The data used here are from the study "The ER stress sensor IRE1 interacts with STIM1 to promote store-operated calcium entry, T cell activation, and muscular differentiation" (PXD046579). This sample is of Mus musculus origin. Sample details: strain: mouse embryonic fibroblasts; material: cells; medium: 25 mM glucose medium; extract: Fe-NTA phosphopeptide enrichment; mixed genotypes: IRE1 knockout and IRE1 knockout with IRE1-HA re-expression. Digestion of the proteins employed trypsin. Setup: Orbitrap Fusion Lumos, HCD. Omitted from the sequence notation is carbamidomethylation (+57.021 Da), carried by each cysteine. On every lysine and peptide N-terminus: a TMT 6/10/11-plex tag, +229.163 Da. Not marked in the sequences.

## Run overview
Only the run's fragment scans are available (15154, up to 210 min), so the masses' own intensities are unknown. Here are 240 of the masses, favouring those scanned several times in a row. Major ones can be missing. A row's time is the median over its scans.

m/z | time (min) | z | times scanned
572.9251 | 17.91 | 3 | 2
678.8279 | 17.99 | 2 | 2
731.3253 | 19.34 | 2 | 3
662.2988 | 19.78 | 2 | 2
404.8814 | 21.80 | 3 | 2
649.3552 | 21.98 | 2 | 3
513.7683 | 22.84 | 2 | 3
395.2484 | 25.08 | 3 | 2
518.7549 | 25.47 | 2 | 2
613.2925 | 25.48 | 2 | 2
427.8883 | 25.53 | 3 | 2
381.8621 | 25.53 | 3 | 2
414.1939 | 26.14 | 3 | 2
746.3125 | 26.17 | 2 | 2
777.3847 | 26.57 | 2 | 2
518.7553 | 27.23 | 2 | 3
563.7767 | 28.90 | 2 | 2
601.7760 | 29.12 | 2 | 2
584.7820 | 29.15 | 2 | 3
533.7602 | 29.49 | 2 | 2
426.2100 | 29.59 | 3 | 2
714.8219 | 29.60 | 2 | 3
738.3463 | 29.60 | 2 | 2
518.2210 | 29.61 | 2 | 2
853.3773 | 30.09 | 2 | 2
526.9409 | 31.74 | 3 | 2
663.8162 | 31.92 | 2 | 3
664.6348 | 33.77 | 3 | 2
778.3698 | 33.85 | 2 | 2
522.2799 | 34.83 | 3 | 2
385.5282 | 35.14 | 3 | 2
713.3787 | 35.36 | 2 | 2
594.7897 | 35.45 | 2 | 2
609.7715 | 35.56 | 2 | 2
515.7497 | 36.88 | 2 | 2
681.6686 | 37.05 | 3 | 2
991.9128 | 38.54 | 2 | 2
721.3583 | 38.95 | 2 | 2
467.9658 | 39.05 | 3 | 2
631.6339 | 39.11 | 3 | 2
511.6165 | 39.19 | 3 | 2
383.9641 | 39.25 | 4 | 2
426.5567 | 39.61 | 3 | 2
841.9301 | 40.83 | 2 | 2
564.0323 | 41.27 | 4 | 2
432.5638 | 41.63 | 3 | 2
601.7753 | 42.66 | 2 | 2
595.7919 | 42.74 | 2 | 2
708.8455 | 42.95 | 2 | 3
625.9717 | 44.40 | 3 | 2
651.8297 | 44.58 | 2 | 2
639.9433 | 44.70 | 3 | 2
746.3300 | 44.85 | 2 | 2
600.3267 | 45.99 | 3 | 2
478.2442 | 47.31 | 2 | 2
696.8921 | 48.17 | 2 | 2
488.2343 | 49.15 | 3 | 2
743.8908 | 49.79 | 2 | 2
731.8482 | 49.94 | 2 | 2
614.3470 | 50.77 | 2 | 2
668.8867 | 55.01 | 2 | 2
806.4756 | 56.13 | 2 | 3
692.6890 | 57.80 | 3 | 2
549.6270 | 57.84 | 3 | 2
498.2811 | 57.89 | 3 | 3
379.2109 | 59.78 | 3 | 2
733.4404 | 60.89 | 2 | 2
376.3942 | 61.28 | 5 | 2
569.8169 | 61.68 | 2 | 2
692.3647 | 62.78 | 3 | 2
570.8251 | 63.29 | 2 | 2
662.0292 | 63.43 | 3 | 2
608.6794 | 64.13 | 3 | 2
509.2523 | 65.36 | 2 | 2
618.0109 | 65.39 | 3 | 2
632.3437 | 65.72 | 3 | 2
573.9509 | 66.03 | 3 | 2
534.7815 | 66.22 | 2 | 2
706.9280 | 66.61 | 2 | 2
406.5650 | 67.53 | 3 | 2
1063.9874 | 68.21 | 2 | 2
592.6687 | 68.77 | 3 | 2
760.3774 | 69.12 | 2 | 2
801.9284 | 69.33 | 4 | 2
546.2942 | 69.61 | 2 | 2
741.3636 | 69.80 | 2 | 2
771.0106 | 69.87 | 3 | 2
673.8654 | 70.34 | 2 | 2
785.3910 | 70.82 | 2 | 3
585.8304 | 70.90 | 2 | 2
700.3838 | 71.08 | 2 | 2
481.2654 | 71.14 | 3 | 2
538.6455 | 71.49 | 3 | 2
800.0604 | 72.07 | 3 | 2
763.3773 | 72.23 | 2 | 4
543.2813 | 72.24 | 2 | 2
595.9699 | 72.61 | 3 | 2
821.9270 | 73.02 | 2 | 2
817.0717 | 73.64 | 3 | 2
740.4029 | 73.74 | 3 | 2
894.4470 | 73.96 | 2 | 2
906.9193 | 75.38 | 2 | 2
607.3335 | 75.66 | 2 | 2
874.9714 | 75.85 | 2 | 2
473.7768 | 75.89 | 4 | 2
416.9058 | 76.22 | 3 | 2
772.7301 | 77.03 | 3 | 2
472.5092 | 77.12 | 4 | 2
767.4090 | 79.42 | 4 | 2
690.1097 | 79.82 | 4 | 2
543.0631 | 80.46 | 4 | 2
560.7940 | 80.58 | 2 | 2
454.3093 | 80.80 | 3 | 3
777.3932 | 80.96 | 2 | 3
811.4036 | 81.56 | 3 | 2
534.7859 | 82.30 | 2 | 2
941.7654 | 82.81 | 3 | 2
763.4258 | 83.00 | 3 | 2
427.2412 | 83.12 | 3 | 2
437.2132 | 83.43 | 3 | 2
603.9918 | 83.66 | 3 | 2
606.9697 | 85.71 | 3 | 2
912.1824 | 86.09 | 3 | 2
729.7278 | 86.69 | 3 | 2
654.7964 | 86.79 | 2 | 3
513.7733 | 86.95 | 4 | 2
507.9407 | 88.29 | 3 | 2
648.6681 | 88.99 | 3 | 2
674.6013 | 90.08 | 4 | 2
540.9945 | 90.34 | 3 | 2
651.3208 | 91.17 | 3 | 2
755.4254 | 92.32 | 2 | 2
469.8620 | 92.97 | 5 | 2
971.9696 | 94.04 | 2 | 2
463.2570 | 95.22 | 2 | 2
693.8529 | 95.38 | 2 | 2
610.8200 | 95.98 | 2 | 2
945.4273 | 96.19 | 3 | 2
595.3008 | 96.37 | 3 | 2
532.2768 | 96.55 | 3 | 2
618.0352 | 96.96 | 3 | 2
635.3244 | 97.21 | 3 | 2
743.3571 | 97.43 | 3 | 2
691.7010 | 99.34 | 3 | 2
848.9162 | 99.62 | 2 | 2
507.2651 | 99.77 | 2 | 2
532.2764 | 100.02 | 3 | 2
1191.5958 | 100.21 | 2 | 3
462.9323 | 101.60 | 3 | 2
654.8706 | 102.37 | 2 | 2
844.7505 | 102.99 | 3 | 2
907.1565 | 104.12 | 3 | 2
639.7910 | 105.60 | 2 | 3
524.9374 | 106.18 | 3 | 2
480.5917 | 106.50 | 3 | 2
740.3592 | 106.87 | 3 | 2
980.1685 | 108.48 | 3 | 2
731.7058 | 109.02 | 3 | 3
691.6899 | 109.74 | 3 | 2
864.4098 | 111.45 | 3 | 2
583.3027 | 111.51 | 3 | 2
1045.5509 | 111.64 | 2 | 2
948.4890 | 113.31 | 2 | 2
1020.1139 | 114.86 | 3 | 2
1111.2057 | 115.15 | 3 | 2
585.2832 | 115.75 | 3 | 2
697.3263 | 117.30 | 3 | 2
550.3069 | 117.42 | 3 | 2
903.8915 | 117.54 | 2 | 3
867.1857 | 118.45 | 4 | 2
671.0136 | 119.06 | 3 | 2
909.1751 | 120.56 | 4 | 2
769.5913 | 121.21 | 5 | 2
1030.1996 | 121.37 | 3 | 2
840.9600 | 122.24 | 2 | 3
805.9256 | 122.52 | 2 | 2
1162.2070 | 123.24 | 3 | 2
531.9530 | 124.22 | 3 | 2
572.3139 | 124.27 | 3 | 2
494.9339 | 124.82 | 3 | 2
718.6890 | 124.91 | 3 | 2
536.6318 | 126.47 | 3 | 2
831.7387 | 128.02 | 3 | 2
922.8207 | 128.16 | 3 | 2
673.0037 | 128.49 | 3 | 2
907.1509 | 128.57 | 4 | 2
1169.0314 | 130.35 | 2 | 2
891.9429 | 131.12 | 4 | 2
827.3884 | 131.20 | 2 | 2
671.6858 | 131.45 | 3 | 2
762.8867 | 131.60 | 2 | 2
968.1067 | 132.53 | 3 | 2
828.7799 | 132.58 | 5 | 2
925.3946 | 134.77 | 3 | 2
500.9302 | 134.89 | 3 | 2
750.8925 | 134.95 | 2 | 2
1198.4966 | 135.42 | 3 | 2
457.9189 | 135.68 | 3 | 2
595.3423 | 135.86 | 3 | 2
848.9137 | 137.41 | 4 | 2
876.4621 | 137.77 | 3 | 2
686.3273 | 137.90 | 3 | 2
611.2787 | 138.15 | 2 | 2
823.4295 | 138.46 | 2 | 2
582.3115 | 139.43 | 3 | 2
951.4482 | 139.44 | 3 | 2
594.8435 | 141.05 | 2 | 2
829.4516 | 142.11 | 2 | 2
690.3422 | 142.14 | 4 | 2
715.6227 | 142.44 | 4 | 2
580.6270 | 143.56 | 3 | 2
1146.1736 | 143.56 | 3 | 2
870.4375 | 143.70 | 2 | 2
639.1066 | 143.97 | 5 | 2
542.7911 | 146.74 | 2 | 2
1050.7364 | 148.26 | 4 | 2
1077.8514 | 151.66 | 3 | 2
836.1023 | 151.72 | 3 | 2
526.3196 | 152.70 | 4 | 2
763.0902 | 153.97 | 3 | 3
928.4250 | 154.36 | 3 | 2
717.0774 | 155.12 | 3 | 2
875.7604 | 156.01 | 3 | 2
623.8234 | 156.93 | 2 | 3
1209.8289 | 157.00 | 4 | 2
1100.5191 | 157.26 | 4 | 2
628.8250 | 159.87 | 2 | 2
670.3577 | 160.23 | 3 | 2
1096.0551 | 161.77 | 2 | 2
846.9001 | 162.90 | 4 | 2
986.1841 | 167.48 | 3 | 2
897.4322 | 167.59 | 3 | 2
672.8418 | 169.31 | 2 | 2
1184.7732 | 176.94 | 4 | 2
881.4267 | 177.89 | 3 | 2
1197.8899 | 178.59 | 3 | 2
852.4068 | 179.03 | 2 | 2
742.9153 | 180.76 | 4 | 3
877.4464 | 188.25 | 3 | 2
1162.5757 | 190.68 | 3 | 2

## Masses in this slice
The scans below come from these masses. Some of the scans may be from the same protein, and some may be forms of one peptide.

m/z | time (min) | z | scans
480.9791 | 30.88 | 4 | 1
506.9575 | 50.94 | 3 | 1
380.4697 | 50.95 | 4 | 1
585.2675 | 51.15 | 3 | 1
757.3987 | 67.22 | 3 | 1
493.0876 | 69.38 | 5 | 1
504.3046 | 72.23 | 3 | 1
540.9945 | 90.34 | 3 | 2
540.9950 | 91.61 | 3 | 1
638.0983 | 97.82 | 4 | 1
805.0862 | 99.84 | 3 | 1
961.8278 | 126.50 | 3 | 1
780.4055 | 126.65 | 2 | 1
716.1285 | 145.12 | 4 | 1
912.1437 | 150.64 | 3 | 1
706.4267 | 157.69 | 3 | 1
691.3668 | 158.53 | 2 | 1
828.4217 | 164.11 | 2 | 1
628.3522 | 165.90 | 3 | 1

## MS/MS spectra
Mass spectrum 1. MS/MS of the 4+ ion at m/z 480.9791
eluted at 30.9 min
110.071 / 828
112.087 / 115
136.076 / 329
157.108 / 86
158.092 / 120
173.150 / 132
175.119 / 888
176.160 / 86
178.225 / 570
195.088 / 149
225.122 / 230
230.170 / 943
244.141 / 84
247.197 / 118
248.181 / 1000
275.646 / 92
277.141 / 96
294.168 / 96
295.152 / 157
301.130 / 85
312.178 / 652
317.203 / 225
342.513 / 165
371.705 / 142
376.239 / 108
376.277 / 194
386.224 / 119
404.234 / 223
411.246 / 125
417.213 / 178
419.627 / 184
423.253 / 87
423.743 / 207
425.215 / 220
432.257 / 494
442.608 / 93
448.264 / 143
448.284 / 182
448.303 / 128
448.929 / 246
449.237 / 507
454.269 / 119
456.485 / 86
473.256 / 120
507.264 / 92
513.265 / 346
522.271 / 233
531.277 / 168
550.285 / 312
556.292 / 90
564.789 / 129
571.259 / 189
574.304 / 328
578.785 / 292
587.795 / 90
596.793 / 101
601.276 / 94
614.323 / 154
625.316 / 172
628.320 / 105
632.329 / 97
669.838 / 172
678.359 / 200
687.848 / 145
Marked peaks:
ion	m/z
cleaved tag	230.170
y1	175.119
immonium H	110.071
y2	312.178
y3	449.237
b4-H3PO4	574.304
y4	550.285
b8-H3PO4++	522.271
y3++	225.122
b1	317.203
b2	404.234
b8++	571.259
y10+++	417.213
y10++	625.316
y2-NH3	295.152
b11-H3PO4++	687.848
y1-NH3	158.092
b3-H2O	473.256
b2-H2O	386.224
immonium R-NH3	112.087
a2	376.239
y5-NH3	632.329
y2-H2O	294.168
int PTRDM	601.276
y4++	275.646
b9-H3PO4++	587.795
y1-H2O	157.108
prec-H3PO4++++	456.485
Peptide candidates:
1) SSST[+79.9663]PTRDMVTHHR	0.50
2) SSS[+79.9663]TPTRDMVTHHR	0.40
3) SS[+79.9663]STPTRDMVTHHR	0.10
The site of the modification is ambiguous.
Protein: ATPase family AAA domain-containing protein 5 (Atad5, Q4QY64)

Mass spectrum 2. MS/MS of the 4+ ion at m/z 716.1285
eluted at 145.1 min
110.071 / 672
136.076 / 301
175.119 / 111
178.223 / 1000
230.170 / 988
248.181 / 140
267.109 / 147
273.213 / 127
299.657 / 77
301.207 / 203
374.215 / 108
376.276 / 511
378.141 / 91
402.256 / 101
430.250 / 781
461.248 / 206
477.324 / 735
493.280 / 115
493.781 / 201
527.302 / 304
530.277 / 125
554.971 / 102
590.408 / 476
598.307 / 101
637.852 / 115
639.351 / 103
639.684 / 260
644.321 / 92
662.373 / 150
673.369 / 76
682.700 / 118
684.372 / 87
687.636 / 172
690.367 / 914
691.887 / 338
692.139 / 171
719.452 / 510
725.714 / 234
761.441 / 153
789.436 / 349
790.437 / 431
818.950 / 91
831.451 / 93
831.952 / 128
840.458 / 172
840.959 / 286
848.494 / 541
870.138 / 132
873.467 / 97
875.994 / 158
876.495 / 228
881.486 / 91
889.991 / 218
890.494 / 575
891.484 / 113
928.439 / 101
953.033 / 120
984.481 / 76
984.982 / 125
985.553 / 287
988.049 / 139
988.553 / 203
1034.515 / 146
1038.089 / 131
Marked peaks:
ion	m/z
cleaved tag	230.170
b4	690.367
b2	430.250
y2	477.324
immonium H	110.071
y5	848.494
y1	376.276
y4	719.452
y3	590.408
b5	789.436
b3	527.302
immonium Y	136.076
y6	985.553
b11-H3PO4++ 13C	840.959
b12-H3PO4++	889.991
y13-H3PO4++ 13C	988.553
b1	301.207
b11-H3PO4++	840.458
a5	761.441
a4	662.373
int HE	267.109
y13-H3PO4++	988.049
a1	273.213
y6++	493.280
a2	402.256
Peptide candidates:
1) AEPYVAS[+79.9663]EYKTVHEELTK	0.75
2) AEPYVASEYKT[+79.9663]VHEELTK	0.25
The site of the modification is ambiguous.
Protein: Dedicator of cytokinesis protein 9 (Dock9, Q8BIK4)

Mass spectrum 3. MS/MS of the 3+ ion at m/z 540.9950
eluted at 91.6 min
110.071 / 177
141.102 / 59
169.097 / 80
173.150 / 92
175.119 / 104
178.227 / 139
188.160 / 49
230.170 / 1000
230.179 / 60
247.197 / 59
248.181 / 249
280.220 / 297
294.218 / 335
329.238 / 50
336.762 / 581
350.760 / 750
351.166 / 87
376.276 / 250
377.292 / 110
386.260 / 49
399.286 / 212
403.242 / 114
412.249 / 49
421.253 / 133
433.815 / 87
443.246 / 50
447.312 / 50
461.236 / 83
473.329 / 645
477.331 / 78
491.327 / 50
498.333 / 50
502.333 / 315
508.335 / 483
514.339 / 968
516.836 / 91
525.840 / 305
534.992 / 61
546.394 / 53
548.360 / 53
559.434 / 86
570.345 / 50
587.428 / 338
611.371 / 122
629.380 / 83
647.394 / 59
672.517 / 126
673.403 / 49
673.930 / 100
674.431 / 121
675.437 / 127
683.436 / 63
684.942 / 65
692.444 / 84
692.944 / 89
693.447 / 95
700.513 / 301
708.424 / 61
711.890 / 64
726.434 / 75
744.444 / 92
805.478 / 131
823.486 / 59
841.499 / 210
Marked peaks:
ion	m/z
cleaved tag	230.170
b2++	350.760
y2	473.329
prec-H3PO4+++	508.335
b1	587.428
b1++	294.218
b6-H3PO4++	525.840
b2	700.513
y1	376.276
b3++	399.286
a2	672.517
a1	559.434
y6++	461.236
y4-H3PO4	629.380
y5-H3PO4	726.434
prec-H2O+++	534.992
y6-H3PO4	823.486
b5++	491.327
y6-H3PO4++	412.249
Peptide candidates:
1) KLPPSS[+79.9663]PK	0.95
Protein: ATPase family AAA domain-containing protein 5 (Atad5, Q4QY64)

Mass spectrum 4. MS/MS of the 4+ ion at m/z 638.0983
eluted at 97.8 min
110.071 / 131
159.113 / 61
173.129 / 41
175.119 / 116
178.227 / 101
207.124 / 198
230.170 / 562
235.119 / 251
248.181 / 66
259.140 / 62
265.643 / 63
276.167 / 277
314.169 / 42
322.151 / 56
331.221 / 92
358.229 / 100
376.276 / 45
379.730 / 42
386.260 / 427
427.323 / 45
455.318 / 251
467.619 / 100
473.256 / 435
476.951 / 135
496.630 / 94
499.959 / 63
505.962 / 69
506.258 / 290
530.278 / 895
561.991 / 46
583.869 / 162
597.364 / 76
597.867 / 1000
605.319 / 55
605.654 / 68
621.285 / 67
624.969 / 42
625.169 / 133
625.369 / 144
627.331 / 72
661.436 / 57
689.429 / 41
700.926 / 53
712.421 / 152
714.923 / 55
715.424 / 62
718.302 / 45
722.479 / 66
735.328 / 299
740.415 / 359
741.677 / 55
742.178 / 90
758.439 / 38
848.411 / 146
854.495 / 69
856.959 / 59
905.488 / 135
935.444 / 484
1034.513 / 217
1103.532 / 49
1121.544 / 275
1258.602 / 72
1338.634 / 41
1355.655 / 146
Marked peaks:
ion	m/z
b7++	597.867
b3	530.278
cleaved tag	230.170
y8	935.444
b2	473.256
b5	740.415
y6	735.328
y4	506.258
y2	276.167
y10	1121.544
int PK	455.318
int PH	235.119
y9	1034.513
int PH-CO	207.124
a5	712.421
y7	848.411
y12	1355.655
y14++	905.488
b9+++	476.951
immonium H	110.071
y1	175.119
b1	358.229
b4	627.331
y11	1258.602
b10+++	505.962
y5	621.285
y2-NH3	259.140
b9++ 13C	715.424
y13++	856.959
int PHS	322.151
b9++	714.923
y10-H2O	1103.532
int PK-CO	427.323
y6-NH3	718.302
y12-NH3	1338.634
int PKPH	689.429
b10++	758.439
Peptide candidates:
1) QDGPLPKPHSVSLNDTETR	0.99
Protein: Vesicle-associated membrane protein-associated protein A (Vapa, Q9WV55)

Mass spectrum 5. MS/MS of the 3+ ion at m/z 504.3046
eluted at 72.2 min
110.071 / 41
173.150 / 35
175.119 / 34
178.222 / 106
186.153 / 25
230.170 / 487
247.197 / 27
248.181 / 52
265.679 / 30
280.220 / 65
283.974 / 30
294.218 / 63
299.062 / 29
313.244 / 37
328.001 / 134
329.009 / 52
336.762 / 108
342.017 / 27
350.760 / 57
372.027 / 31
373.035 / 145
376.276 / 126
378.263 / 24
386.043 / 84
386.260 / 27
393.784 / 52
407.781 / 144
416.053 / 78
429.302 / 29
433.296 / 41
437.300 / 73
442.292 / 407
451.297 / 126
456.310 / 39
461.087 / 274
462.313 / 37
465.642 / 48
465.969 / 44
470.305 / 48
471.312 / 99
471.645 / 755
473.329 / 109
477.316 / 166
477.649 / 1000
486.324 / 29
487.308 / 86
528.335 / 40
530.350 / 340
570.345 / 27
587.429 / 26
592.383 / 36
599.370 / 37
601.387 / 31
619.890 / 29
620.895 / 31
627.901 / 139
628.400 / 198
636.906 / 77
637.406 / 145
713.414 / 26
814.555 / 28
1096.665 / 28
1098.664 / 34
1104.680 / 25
Marked peaks:
ion	m/z
prec-H3PO4+++	471.645
cleaved tag	230.170
b4-H3PO4++	442.292
y3	530.350
b3++	407.781
y1	376.276
b1++	294.218
b2++	350.760
y2	433.296
y4-H3PO4	599.370
y3++	265.679
b3	814.555
y5-H3PO4	713.414
b1	587.429
Peptide candidates:
1) KLNS[+79.9663]PGK	0.99
Protein: ATPase family AAA domain-containing protein 5 (Atad5, Q4QY64)

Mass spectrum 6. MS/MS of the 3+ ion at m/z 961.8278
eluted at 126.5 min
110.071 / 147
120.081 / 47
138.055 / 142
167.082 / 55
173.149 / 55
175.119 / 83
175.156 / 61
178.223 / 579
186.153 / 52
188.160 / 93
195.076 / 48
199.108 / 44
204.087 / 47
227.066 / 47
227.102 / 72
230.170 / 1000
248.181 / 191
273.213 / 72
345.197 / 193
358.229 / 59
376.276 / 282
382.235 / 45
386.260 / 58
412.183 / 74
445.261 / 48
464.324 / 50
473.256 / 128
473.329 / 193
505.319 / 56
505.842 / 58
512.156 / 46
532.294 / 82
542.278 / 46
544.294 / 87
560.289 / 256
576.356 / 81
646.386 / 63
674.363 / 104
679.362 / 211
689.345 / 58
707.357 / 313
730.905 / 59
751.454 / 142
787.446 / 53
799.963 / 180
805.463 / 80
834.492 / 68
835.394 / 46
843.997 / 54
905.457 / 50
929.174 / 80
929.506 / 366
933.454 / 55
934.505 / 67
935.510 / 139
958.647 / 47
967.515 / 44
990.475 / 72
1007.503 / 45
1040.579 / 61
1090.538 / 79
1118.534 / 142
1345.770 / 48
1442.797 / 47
Marked peaks:
ion	m/z
cleaved tag	230.170
b4	707.357
y1	376.276
b3	560.289
a4	679.362
b1	345.197
b8	1118.534
y9++	751.454
b2	473.256
a3	532.294
y3	576.356
prec-H3PO4+++	929.174
y5	805.463
b15++	1090.538
int PEGQ	412.183
b7	990.475
y11-H3PO4++	834.492
y6	934.505
y7++	646.386
b4-H2O	689.345
y2	505.319
b6	933.454
y5-H2O	787.446
a6	905.457
a2	445.261
immonium F	120.081
b3-H2O	542.278
y13-NH3++	967.515
Peptide candidates:
1) DQSFPEGQPS[+79.9663]PLKETQAEK	0.99
Protein: ATP-dependent DNA helicase Q5 (Recql5, Q8VID5)

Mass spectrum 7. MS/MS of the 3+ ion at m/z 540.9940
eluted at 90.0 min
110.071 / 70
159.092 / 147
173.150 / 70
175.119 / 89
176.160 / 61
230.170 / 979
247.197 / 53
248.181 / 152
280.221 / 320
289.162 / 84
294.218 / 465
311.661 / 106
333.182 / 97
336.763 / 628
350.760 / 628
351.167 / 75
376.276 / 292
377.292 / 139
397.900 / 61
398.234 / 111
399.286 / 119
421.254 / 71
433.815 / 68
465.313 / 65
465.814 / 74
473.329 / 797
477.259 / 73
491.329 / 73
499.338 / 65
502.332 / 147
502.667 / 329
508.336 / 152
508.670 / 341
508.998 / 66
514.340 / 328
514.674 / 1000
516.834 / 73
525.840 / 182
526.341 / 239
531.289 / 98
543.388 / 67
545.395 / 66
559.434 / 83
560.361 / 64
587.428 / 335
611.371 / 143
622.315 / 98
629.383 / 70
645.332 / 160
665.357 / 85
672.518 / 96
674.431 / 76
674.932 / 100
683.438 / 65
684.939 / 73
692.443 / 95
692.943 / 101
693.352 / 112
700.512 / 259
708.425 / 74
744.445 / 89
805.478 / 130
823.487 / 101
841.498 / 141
The same precursor as scan 3, but 2 min earlier. The peaks in common include that scan's b1, b1++, b2, b2++, b3++, b5++, y1 and y2.
Marked peaks:
ion	m/z
cleaved tag	230.170
y2	473.329
b2++	350.760
b1++	294.218
b1	587.428
y1	376.276
b2	700.512
b6-H3PO4++ 13C	526.341
b6-H3PO4++	525.840
prec-H3PO4+++	508.336
b3++	399.286
y3-H2O++	311.661
y6-H3PO4	823.487
y3-H2O	622.315
a2	672.518
a1	559.434
b5++	491.329
y4-H3PO4	629.383
Peptide candidates:
1) KLPPSS[+79.9663]PK	0.70
2) KLPPS[+79.9663]SPK	0.25
The site of the modification is ambiguous.
Protein: ATPase family AAA domain-containing protein 5 (Atad5, Q4QY64)

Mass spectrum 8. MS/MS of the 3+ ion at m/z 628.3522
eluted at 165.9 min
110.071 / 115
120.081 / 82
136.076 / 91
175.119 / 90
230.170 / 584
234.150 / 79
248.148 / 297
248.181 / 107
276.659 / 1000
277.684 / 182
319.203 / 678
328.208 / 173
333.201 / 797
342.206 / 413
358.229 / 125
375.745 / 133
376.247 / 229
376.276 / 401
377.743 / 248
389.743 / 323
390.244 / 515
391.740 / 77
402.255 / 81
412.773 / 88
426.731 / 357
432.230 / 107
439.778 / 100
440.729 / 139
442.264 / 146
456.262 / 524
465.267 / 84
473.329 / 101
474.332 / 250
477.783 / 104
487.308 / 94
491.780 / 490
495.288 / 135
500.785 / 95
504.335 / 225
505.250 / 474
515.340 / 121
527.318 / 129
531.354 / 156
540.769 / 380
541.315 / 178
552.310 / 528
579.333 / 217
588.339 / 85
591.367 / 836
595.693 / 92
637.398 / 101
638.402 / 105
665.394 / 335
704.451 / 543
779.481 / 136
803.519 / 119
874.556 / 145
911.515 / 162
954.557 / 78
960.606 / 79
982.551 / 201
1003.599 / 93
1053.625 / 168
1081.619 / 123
Marked peaks:
ion	m/z
y3	591.367
cleaved tag	230.170
y4	704.451
b6-H3PO4++	456.262
b7-H3PO4++	491.780
b6++	505.250
b4-H3PO4++	342.206
y1	376.276
b7++	540.769
y2	504.335
b7-H3PO4	982.551
b3-H3PO4++	277.684
b8-H3PO4++	541.315
b6-H3PO4	911.515
y6	874.556
b5++	440.729
b8-H3PO4	1081.619
y5	803.519
y2-NH3	487.308
y7	1003.599
prec-H3PO4+++	595.693
b5-H3PO4++	391.740
Peptide candidates:
1) RVS[+79.9663]EVEAVLSQK	0.99
Protein: Citron Rho-interacting kinase (Cit, P49025)

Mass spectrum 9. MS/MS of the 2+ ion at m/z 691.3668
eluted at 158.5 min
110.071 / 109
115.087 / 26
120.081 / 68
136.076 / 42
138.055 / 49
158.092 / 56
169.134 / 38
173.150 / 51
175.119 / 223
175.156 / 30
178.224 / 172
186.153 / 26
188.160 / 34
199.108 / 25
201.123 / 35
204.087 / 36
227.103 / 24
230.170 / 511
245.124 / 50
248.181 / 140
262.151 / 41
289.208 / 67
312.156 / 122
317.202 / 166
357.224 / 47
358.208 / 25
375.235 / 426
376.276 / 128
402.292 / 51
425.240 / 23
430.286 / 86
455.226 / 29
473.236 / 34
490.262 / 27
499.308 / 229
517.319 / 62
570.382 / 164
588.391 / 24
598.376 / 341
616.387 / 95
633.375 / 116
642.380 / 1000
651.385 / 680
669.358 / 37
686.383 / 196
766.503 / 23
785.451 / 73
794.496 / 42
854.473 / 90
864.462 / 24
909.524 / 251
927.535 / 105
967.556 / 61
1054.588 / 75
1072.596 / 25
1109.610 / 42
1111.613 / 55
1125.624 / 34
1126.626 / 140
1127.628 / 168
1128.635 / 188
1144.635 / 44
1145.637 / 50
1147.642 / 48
Marked peaks:
ion	m/z
prec-H3PO4++	642.380
cleaved tag	230.170
y3	375.235
b4-H3PO4	598.376
b7-H3PO4	909.524
b3-H3PO4	499.308
y1	175.119
y6	686.383
b1	317.202
int PVD	312.156
y8-H3PO4	854.473
b2	430.286
y7	785.451
a1	289.208
y9-H3PO4	967.556
y1-NH3	158.092
a2	402.292
y2-NH3	245.124
y3-H2O	357.224
b6-H3PO4	794.496
y2	262.151
y6-NH3	669.358
int LS	201.123
y4-NH3	473.236
y4	490.262
y3-NH3	358.208
int PVDL	425.240
Peptide candidates:
1) SLS[+79.9663]VPVDLSR	0.99
Protein: Protein FAM53C (Fam53c, Q8BXQ8)

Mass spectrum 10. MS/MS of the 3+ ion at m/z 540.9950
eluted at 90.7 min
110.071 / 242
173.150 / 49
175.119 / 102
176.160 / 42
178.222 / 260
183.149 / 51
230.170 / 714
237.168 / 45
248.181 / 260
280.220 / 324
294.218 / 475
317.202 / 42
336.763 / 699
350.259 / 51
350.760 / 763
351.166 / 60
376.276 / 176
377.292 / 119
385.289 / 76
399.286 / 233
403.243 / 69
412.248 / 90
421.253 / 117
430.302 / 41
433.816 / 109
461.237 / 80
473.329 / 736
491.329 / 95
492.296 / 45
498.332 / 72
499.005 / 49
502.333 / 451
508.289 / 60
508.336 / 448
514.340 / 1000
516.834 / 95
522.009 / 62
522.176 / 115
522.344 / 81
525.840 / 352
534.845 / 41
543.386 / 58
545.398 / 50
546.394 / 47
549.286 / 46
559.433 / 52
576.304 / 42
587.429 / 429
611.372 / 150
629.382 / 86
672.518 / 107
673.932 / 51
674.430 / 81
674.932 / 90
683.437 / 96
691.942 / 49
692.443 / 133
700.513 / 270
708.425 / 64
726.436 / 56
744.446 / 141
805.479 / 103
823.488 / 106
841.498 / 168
Same precursor as scan 3. Shared peaks include scan 3's b1++, b2, b2++, b3++, b5++, y1, y2 and y6++.
Marked peaks:
ion	m/z
b2++	350.760
y2	473.329
cleaved tag	230.170
b1++	294.218
prec-H3PO4+++	508.336
b1	587.429
b6-H3PO4++	525.840
b2	700.513
b3++	399.286
y1	376.276
a2	672.518
y6-H3PO4	823.488
b5++	491.329
y6-H3PO4++	412.248
y4-H3PO4	629.382
y6++	461.237
y5-H3PO4	726.436
a1	559.433
y2++	237.168
Peptide candidates:
1) KLPPSS[+79.9663]PK	0.98
Protein: ATPase family AAA domain-containing protein 5 (Atad5, Q4QY64)

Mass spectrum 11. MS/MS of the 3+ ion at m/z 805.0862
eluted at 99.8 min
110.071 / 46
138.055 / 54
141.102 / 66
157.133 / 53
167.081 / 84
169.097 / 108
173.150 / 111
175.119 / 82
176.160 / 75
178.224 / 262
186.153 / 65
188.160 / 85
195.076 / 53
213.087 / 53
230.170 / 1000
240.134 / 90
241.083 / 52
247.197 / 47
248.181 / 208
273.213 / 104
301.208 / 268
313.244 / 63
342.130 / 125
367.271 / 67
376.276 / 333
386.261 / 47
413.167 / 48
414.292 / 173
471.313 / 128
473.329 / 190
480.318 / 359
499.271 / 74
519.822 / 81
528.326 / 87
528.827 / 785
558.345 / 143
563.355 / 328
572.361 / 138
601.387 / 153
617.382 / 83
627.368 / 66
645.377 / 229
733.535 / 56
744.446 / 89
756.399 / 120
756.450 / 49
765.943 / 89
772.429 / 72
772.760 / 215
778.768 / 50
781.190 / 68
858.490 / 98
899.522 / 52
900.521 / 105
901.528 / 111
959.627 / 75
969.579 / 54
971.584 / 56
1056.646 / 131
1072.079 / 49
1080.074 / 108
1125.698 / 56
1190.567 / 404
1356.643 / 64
Marked peaks:
ion	m/z
cleaved tag	230.170
b10	1190.567
y4++	480.318
y1	376.276
y6-H3PO4++	563.355
b1	301.208
b5	645.377
b2	414.292
b4	558.345
b3	471.313
a1	273.213
b7	858.490
b6	744.446
a5	617.382
y4	959.627
prec-H3PO4+++	772.429
y2++	367.271
b5-H2O	627.368
b12-H3PO4	1356.643
y6-H3PO4	1125.698
y2	733.535
Peptide candidates:
1) ALGSSVNCGDPS[+79.9663]PEKK	0.99
Protein: ATP-dependent DNA helicase Q5 (Recql5, Q8VID5)

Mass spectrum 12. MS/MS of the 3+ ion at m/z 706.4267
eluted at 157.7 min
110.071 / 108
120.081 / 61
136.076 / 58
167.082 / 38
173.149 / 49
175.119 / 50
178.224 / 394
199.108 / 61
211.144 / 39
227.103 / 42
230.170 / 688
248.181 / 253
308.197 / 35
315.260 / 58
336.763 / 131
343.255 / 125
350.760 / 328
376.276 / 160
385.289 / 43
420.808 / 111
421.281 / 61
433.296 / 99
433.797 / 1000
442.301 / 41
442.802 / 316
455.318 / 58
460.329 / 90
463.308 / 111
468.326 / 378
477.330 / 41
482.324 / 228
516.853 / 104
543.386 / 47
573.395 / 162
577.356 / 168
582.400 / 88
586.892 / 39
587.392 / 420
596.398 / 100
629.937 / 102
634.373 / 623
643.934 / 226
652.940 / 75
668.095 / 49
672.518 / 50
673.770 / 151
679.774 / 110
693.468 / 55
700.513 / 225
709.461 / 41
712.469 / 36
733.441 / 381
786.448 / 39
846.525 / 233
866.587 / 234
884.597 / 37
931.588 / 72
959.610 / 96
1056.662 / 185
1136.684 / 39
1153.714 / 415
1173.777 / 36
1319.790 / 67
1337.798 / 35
Marked peaks:
ion	m/z
b4-H3PO4++	433.797
cleaved tag	230.170
y4	634.373
b7-H3PO4++	587.392
y9	1153.714
y5	733.441
b2++	350.760
b4-H3PO4	866.587
y6	846.525
b5-H3PO4++	482.324
b8-H3PO4++	643.934
b2	700.513
y8	1056.662
y3	577.356
y1	376.276
prec-H3PO4+++	673.770
b1	343.255
y2	463.308
y7	959.610
y11-H3PO4	1319.790
int PPLL	421.281
a1	315.260
int KP	455.318
b9-H3PO4++	693.468
a2	672.518
y9-NH3	1136.684
int PL	211.144
b7-H3PO4	1173.777
int PPL	308.197
Peptide candidates:
1) IKPS[+79.9663]PPLLVGNSK	0.99
Protein: ATPase family AAA domain-containing protein 5 (Atad5, Q4QY64)

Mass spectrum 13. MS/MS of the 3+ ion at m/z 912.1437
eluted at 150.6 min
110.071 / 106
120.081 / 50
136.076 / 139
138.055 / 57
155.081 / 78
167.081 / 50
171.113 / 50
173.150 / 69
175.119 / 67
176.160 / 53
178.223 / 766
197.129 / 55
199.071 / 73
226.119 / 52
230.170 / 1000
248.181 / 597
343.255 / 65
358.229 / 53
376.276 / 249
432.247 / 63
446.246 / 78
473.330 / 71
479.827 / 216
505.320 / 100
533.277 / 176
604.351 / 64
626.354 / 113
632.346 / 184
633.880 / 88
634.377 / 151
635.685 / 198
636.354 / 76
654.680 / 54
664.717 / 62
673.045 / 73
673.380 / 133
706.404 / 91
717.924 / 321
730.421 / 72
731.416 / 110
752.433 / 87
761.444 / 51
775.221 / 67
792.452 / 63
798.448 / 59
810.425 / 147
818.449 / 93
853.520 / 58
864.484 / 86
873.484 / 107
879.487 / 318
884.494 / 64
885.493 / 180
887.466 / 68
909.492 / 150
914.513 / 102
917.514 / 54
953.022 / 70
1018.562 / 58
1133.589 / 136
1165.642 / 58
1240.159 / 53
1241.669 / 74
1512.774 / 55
Marked peaks:
ion	m/z
cleaved tag	230.170
y9++	717.924
prec-H3PO4+++	879.487
y1	376.276
b4	632.346
b3	533.277
y6	909.492
y5	810.425
b9	1133.589
b5	731.416
y2	505.320
b6	818.449
y7++	633.880
y10-H3PO4++	752.433
b13-H3PO4++	864.484
b2	446.246
y3	636.354
b7-H2O	887.466
a4	604.351
b8	1018.562
Peptide candidates:
1) SESVVSSLDS[+79.9663]PAKVSSMEK	0.99
Protein: Citron Rho-interacting kinase (Cit, P49025)

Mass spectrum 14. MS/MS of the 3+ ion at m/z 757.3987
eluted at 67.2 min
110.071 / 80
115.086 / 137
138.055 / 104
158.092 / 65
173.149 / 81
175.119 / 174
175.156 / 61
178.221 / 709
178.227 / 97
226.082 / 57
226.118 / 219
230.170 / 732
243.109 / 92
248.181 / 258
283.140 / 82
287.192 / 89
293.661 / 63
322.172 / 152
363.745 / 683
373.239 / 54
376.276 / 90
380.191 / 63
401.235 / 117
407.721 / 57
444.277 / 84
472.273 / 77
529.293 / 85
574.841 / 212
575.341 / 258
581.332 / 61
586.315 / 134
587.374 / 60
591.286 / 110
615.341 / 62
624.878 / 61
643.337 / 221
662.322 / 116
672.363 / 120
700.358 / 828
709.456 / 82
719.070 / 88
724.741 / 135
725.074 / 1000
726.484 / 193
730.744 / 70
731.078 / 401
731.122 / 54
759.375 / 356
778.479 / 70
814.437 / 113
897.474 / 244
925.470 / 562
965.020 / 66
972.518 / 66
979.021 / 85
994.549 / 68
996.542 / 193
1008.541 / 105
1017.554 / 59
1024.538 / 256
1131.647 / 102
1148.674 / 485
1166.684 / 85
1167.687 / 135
Marked peaks:
ion	m/z
b7	700.358
cleaved tag	230.170
y4++	363.745
b9	925.470
y8-H3PO4	1148.674
y8-H3PO4++ 13C	575.341
b10	1024.538
a9	897.474
b6	643.337
y8-H3PO4++	574.841
y4	726.484
a10	996.542
y1	175.119
prec-H3PO4+++	724.741
b5	586.315
a7	672.363
b2	401.235
y12++	814.437
int NAG	243.109
b1	287.192
b4	529.293
a3	444.277
int GPQ	283.140
y4-NH3	709.456
b3	472.273
y1-NH3	158.092
a6	615.341
a2	373.239
Peptide candidates:
1) GNAGGGGPQVPQQS[+79.9663]PPKR	0.99
Protein: Protein FAM53C (Fam53c, Q8BXQ8)

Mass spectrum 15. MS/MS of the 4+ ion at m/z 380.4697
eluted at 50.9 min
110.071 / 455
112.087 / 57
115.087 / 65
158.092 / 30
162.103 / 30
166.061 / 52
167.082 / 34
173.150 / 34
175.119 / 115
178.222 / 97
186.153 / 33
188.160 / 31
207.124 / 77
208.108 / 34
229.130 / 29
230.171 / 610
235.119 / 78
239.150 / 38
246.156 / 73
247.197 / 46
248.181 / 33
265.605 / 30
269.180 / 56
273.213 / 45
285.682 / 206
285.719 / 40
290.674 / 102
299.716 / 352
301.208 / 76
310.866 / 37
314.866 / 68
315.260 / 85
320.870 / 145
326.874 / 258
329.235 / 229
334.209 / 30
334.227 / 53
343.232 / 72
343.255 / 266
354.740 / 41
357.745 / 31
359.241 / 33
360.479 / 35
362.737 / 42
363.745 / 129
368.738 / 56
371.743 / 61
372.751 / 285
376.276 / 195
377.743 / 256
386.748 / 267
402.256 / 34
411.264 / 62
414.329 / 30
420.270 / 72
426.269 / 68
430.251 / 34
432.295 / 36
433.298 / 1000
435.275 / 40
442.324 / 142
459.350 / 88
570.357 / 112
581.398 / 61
Marked peaks:
ion	m/z
y2	433.298
cleaved tag	230.171
immonium H	110.071
b3++	299.716
b1	343.255
b5-H3PO4++	377.743
y3++	285.682
y1	376.276
b2	442.324
y3	570.357
a1	315.260
int PH	235.119
int PH-CO	207.124
b4++	343.232
b6-H3PO4++	426.269
b3-NH3	581.398
immonium R-NH3	112.087
b4-H2O++	334.227
a2	414.329
y4++	334.209
Peptide candidates:
1) LVRSS[+79.9663]PHGK	0.80
2) LVRS[+79.9663]SPHGK	0.15
The site of the modification is ambiguous.
Protein: Crk-like protein (Crkl, P47941)

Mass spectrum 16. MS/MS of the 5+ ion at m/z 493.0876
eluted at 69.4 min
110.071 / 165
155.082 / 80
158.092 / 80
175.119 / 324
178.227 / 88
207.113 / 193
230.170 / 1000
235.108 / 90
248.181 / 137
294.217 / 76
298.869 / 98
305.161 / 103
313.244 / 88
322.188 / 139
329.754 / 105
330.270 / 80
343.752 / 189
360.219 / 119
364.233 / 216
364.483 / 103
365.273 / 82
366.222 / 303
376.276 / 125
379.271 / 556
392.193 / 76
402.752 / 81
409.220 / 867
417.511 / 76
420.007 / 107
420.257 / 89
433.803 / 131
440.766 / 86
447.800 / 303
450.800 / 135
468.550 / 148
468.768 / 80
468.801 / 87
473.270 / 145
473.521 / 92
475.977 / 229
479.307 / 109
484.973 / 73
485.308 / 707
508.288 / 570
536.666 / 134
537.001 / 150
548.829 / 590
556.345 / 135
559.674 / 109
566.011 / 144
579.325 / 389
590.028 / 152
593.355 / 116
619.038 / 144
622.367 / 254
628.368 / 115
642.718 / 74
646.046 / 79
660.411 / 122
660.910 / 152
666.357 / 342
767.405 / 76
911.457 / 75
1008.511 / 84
Marked peaks:
ion	m/z
cleaved tag	230.170
y3	409.220
b7+++	485.308
b6++	548.829
y4	508.288
b3++	379.271
y5	579.325
y6	666.357
y1	175.119
b6+++	366.222
b4++	447.800
int SF-CO	207.113
b2++	343.752
immonium H	110.071
b9+++ 13C	537.001
y2	322.188
b9+++	536.666
b12+++	628.368
y2-NH3	305.161
b4+++	298.869
int SF	235.108
y10	1008.511
y1-NH3	158.092
int PG	155.082
b1++	294.217
y7	767.405
y3-NH3	392.193
y9	911.457
Peptide candidates:
1) KVAHSDKPGSTSAVSFR	0.99
Protein: Vesicle-associated membrane protein-associated protein A (Vapa, Q9WV55)

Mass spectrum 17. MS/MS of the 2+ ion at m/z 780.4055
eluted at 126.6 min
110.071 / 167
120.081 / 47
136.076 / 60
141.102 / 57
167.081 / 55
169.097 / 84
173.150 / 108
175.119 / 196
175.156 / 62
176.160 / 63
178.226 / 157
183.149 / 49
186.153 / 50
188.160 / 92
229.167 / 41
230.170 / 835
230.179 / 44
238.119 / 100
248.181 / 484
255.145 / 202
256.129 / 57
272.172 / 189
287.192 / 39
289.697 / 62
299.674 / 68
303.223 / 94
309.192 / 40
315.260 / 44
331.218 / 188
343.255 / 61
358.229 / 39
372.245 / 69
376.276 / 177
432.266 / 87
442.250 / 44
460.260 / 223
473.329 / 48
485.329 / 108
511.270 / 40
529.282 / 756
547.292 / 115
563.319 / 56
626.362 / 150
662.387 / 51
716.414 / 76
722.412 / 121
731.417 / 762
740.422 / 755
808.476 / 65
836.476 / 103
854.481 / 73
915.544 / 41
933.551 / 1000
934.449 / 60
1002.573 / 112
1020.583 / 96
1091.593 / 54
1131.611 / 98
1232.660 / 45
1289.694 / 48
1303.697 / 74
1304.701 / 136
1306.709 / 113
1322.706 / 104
Marked peaks:
ion	m/z
y9	933.551
cleaved tag	230.170
prec-H3PO4++	731.417
b3-H3PO4	529.282
b2	460.260
y2-NH3	255.145
y1	175.119
y2	272.172
b1	331.218
y6	626.362
y10-H3PO4	1002.573
b6-H3PO4	836.476
int PAS-H2O	238.119
y11-H3PO4	1131.611
a1	303.223
a2	432.266
int PA	169.097
b6	934.449
int PA-CO	141.102
int PAS	256.129
int PPLPAS	563.319
b9-H3PO4	1091.593
b2-H2O	442.250
y9-H2O	915.544
Peptide candidates:
1) TES[+79.9663]PPLPASVPR	0.99
Protein: ATP-dependent DNA helicase Q5 (Recql5, Q8VID5)

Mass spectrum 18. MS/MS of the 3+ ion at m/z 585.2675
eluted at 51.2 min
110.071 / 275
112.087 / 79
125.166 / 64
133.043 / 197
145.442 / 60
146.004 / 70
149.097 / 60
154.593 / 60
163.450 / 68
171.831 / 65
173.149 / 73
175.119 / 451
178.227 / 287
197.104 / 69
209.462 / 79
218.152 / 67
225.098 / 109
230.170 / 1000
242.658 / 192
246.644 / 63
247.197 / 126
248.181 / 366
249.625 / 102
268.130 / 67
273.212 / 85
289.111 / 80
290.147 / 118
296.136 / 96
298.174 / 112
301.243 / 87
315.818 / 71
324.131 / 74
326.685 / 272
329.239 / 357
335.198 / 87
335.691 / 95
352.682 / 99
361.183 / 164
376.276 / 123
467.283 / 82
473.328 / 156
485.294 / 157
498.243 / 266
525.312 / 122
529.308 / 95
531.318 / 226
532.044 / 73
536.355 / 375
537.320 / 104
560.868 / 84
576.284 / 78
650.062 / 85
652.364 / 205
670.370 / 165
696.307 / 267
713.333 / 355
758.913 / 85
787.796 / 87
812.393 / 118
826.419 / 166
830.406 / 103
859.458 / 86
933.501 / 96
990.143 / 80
Marked peaks:
ion	m/z
cleaved tag	230.170
y1	175.119
b1	329.239
y6	713.333
immonium H	110.071
y6-NH3	696.307
y4	498.243
immonium C(cam)	133.043
y7	826.419
b5-H3PO4	670.370
y3	361.183
b3-H3PO4	485.294
y2	290.147
b6-H3PO4	830.406
y4++	249.625
int SHA	296.136
a1	301.243
immonium R-NH3	112.087
int HAD	324.131
Peptide candidates:
1) VSS[+79.9663]QGCLQSHADR	0.70
2) VS[+79.9663]SQGCLQSHADR	0.30
The site of the modification is ambiguous.
Protein: ATPase family AAA domain-containing protein 5 (Atad5, Q4QY64)

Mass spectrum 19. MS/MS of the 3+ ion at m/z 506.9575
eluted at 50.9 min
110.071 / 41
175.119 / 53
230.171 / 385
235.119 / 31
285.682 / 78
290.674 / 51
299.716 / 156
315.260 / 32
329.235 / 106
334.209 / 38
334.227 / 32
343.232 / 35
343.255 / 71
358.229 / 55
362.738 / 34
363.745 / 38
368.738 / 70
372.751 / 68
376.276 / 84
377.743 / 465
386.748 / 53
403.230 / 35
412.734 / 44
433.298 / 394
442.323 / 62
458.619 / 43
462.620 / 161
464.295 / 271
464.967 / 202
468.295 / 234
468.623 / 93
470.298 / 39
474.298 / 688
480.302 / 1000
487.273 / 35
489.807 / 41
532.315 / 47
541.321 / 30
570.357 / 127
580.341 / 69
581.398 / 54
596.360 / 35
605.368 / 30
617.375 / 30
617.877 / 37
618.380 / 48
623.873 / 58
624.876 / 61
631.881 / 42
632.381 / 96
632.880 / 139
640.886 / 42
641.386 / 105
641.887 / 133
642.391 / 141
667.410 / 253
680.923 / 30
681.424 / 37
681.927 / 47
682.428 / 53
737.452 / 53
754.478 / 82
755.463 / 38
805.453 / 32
Marked peaks:
ion	m/z
prec-H3PO4+++	474.298
b5-H3PO4++	377.743
y2	433.298
cleaved tag	230.171
y4	667.410
b3++	299.716
y3	570.357
y1	376.276
b5-H3PO4	754.478
y3++	285.682
b1	343.255
b2	442.323
b3-NH3	581.398
immonium H	110.071
y4++	334.209
b4++	343.232
a1	315.260
b4-H2O++	334.227
Peptide candidates:
1) LVRSS[+79.9663]PHGK	0.80
2) LVRS[+79.9663]SPHGK	0.15
The site of the modification is ambiguous.
Protein: Crk-like protein (Crkl, P47941)

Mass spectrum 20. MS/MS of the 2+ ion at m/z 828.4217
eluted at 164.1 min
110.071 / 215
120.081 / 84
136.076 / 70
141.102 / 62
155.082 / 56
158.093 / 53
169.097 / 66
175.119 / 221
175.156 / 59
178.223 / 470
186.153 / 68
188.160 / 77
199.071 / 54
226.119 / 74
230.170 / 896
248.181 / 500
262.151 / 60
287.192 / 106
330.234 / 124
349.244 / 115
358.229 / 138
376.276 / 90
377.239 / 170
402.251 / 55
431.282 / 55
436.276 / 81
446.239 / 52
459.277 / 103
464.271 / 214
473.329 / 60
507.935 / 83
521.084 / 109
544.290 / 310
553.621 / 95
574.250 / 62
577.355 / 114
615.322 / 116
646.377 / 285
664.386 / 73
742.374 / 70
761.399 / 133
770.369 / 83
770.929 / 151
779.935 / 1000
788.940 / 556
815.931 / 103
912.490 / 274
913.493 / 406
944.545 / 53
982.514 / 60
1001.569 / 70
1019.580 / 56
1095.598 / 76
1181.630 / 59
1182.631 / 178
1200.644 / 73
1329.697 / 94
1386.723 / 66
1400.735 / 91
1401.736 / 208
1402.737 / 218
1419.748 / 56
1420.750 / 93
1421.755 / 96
Marked peaks:
ion	m/z
cleaved tag	230.170
b4-H3PO4	646.377
y9	912.490
y1	175.119
b2	464.271
b1	377.239
y6	615.322
a1	349.244
b3	577.355
immonium F	120.081
a2	436.276
y2	262.151
y12-H3PO4	1181.630
y1-NH3	158.093
Peptide candidates:
1) FSLS[+79.9663]PSLGPQASR	0.95
Protein: Protein FAM53C (Fam53c, Q8BXQ8)

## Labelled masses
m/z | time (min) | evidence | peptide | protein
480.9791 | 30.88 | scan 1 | SSST[+79.9663]PTRDMVTHHR (site uncertain) | Atad5
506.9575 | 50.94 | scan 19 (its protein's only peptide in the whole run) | LVRSS[+79.9663]PHGK (site uncertain) | Crkl (rests on one peptide)
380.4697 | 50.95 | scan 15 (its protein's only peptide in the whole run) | LVRSS[+79.9663]PHGK (site uncertain) | Crkl (rests on one peptide)
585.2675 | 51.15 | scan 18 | VSS[+79.9663]QGCLQSHADR (site uncertain) | Atad5
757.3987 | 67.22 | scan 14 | GNAGGGGPQVPQQS[+79.9663]PPKR | Fam53c
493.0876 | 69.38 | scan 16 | KVAHSDKPGSTSAVSFR | Vapa
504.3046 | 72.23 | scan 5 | KLNS[+79.9663]PGK | Atad5
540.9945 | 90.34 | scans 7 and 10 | KLPPSS[+79.9663]PK | Atad5
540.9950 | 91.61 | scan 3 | KLPPSS[+79.9663]PK | Atad5
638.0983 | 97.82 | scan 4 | QDGPLPKPHSVSLNDTETR | Vapa
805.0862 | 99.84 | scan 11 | ALGSSVNCGDPS[+79.9663]PEKK | Recql5
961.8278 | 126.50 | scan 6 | DQSFPEGQPS[+79.9663]PLKETQAEK | Recql5
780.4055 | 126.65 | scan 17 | TES[+79.9663]PPLPASVPR | Recql5
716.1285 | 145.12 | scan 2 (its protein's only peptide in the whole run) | AEPYVAS[+79.9663]EYKTVHEELTK (site uncertain) | Dock9 (rests on one peptide)
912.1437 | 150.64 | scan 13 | SESVVSSLDS[+79.9663]PAKVSSMEK | Cit
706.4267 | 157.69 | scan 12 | IKPS[+79.9663]PPLLVGNSK | Atad5
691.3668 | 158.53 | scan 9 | SLS[+79.9663]VPVDLSR | Fam53c
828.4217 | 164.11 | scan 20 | FSLS[+79.9663]PSLGPQASR | Fam53c
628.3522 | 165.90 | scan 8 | RVS[+79.9663]EVEAVLSQK | Cit

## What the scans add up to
- Scans 1, 3, 5, 7, 10, 12 and 18: 5 peptides of ATPase family AAA domain-containing protein 5 (Atad5, Q4QY64). These scans cover residues 84-96, 450-462, 554-567, 1191-1197 and 1204-1211 of its 1826 residues.
- Scans 4 and 16: 2 peptides of Vesicle-associated membrane protein-associated protein A (Vapa, Q9WV55). These scans cover residues 155-173 and 205-221 of its 249 residues.
- Scans 6, 11 and 17: 3 peptides of ATP-dependent DNA helicase Q5 (Recql5, Q8VID5). These scans cover residues 717-732, 771-782 and 827-845 of its 982 residues.
- Scans 8 and 13: 2 peptides of Citron Rho-interacting kinase (Cit, P49025). These scans cover residues 430-448 and 477-488 of its 2055 residues.
- Scans 9, 14 and 20: 3 peptides of Protein FAM53C (Fam53c, Q8BXQ8). These scans cover residues 120-129, 149-166 and 231-243 of its 393 residues.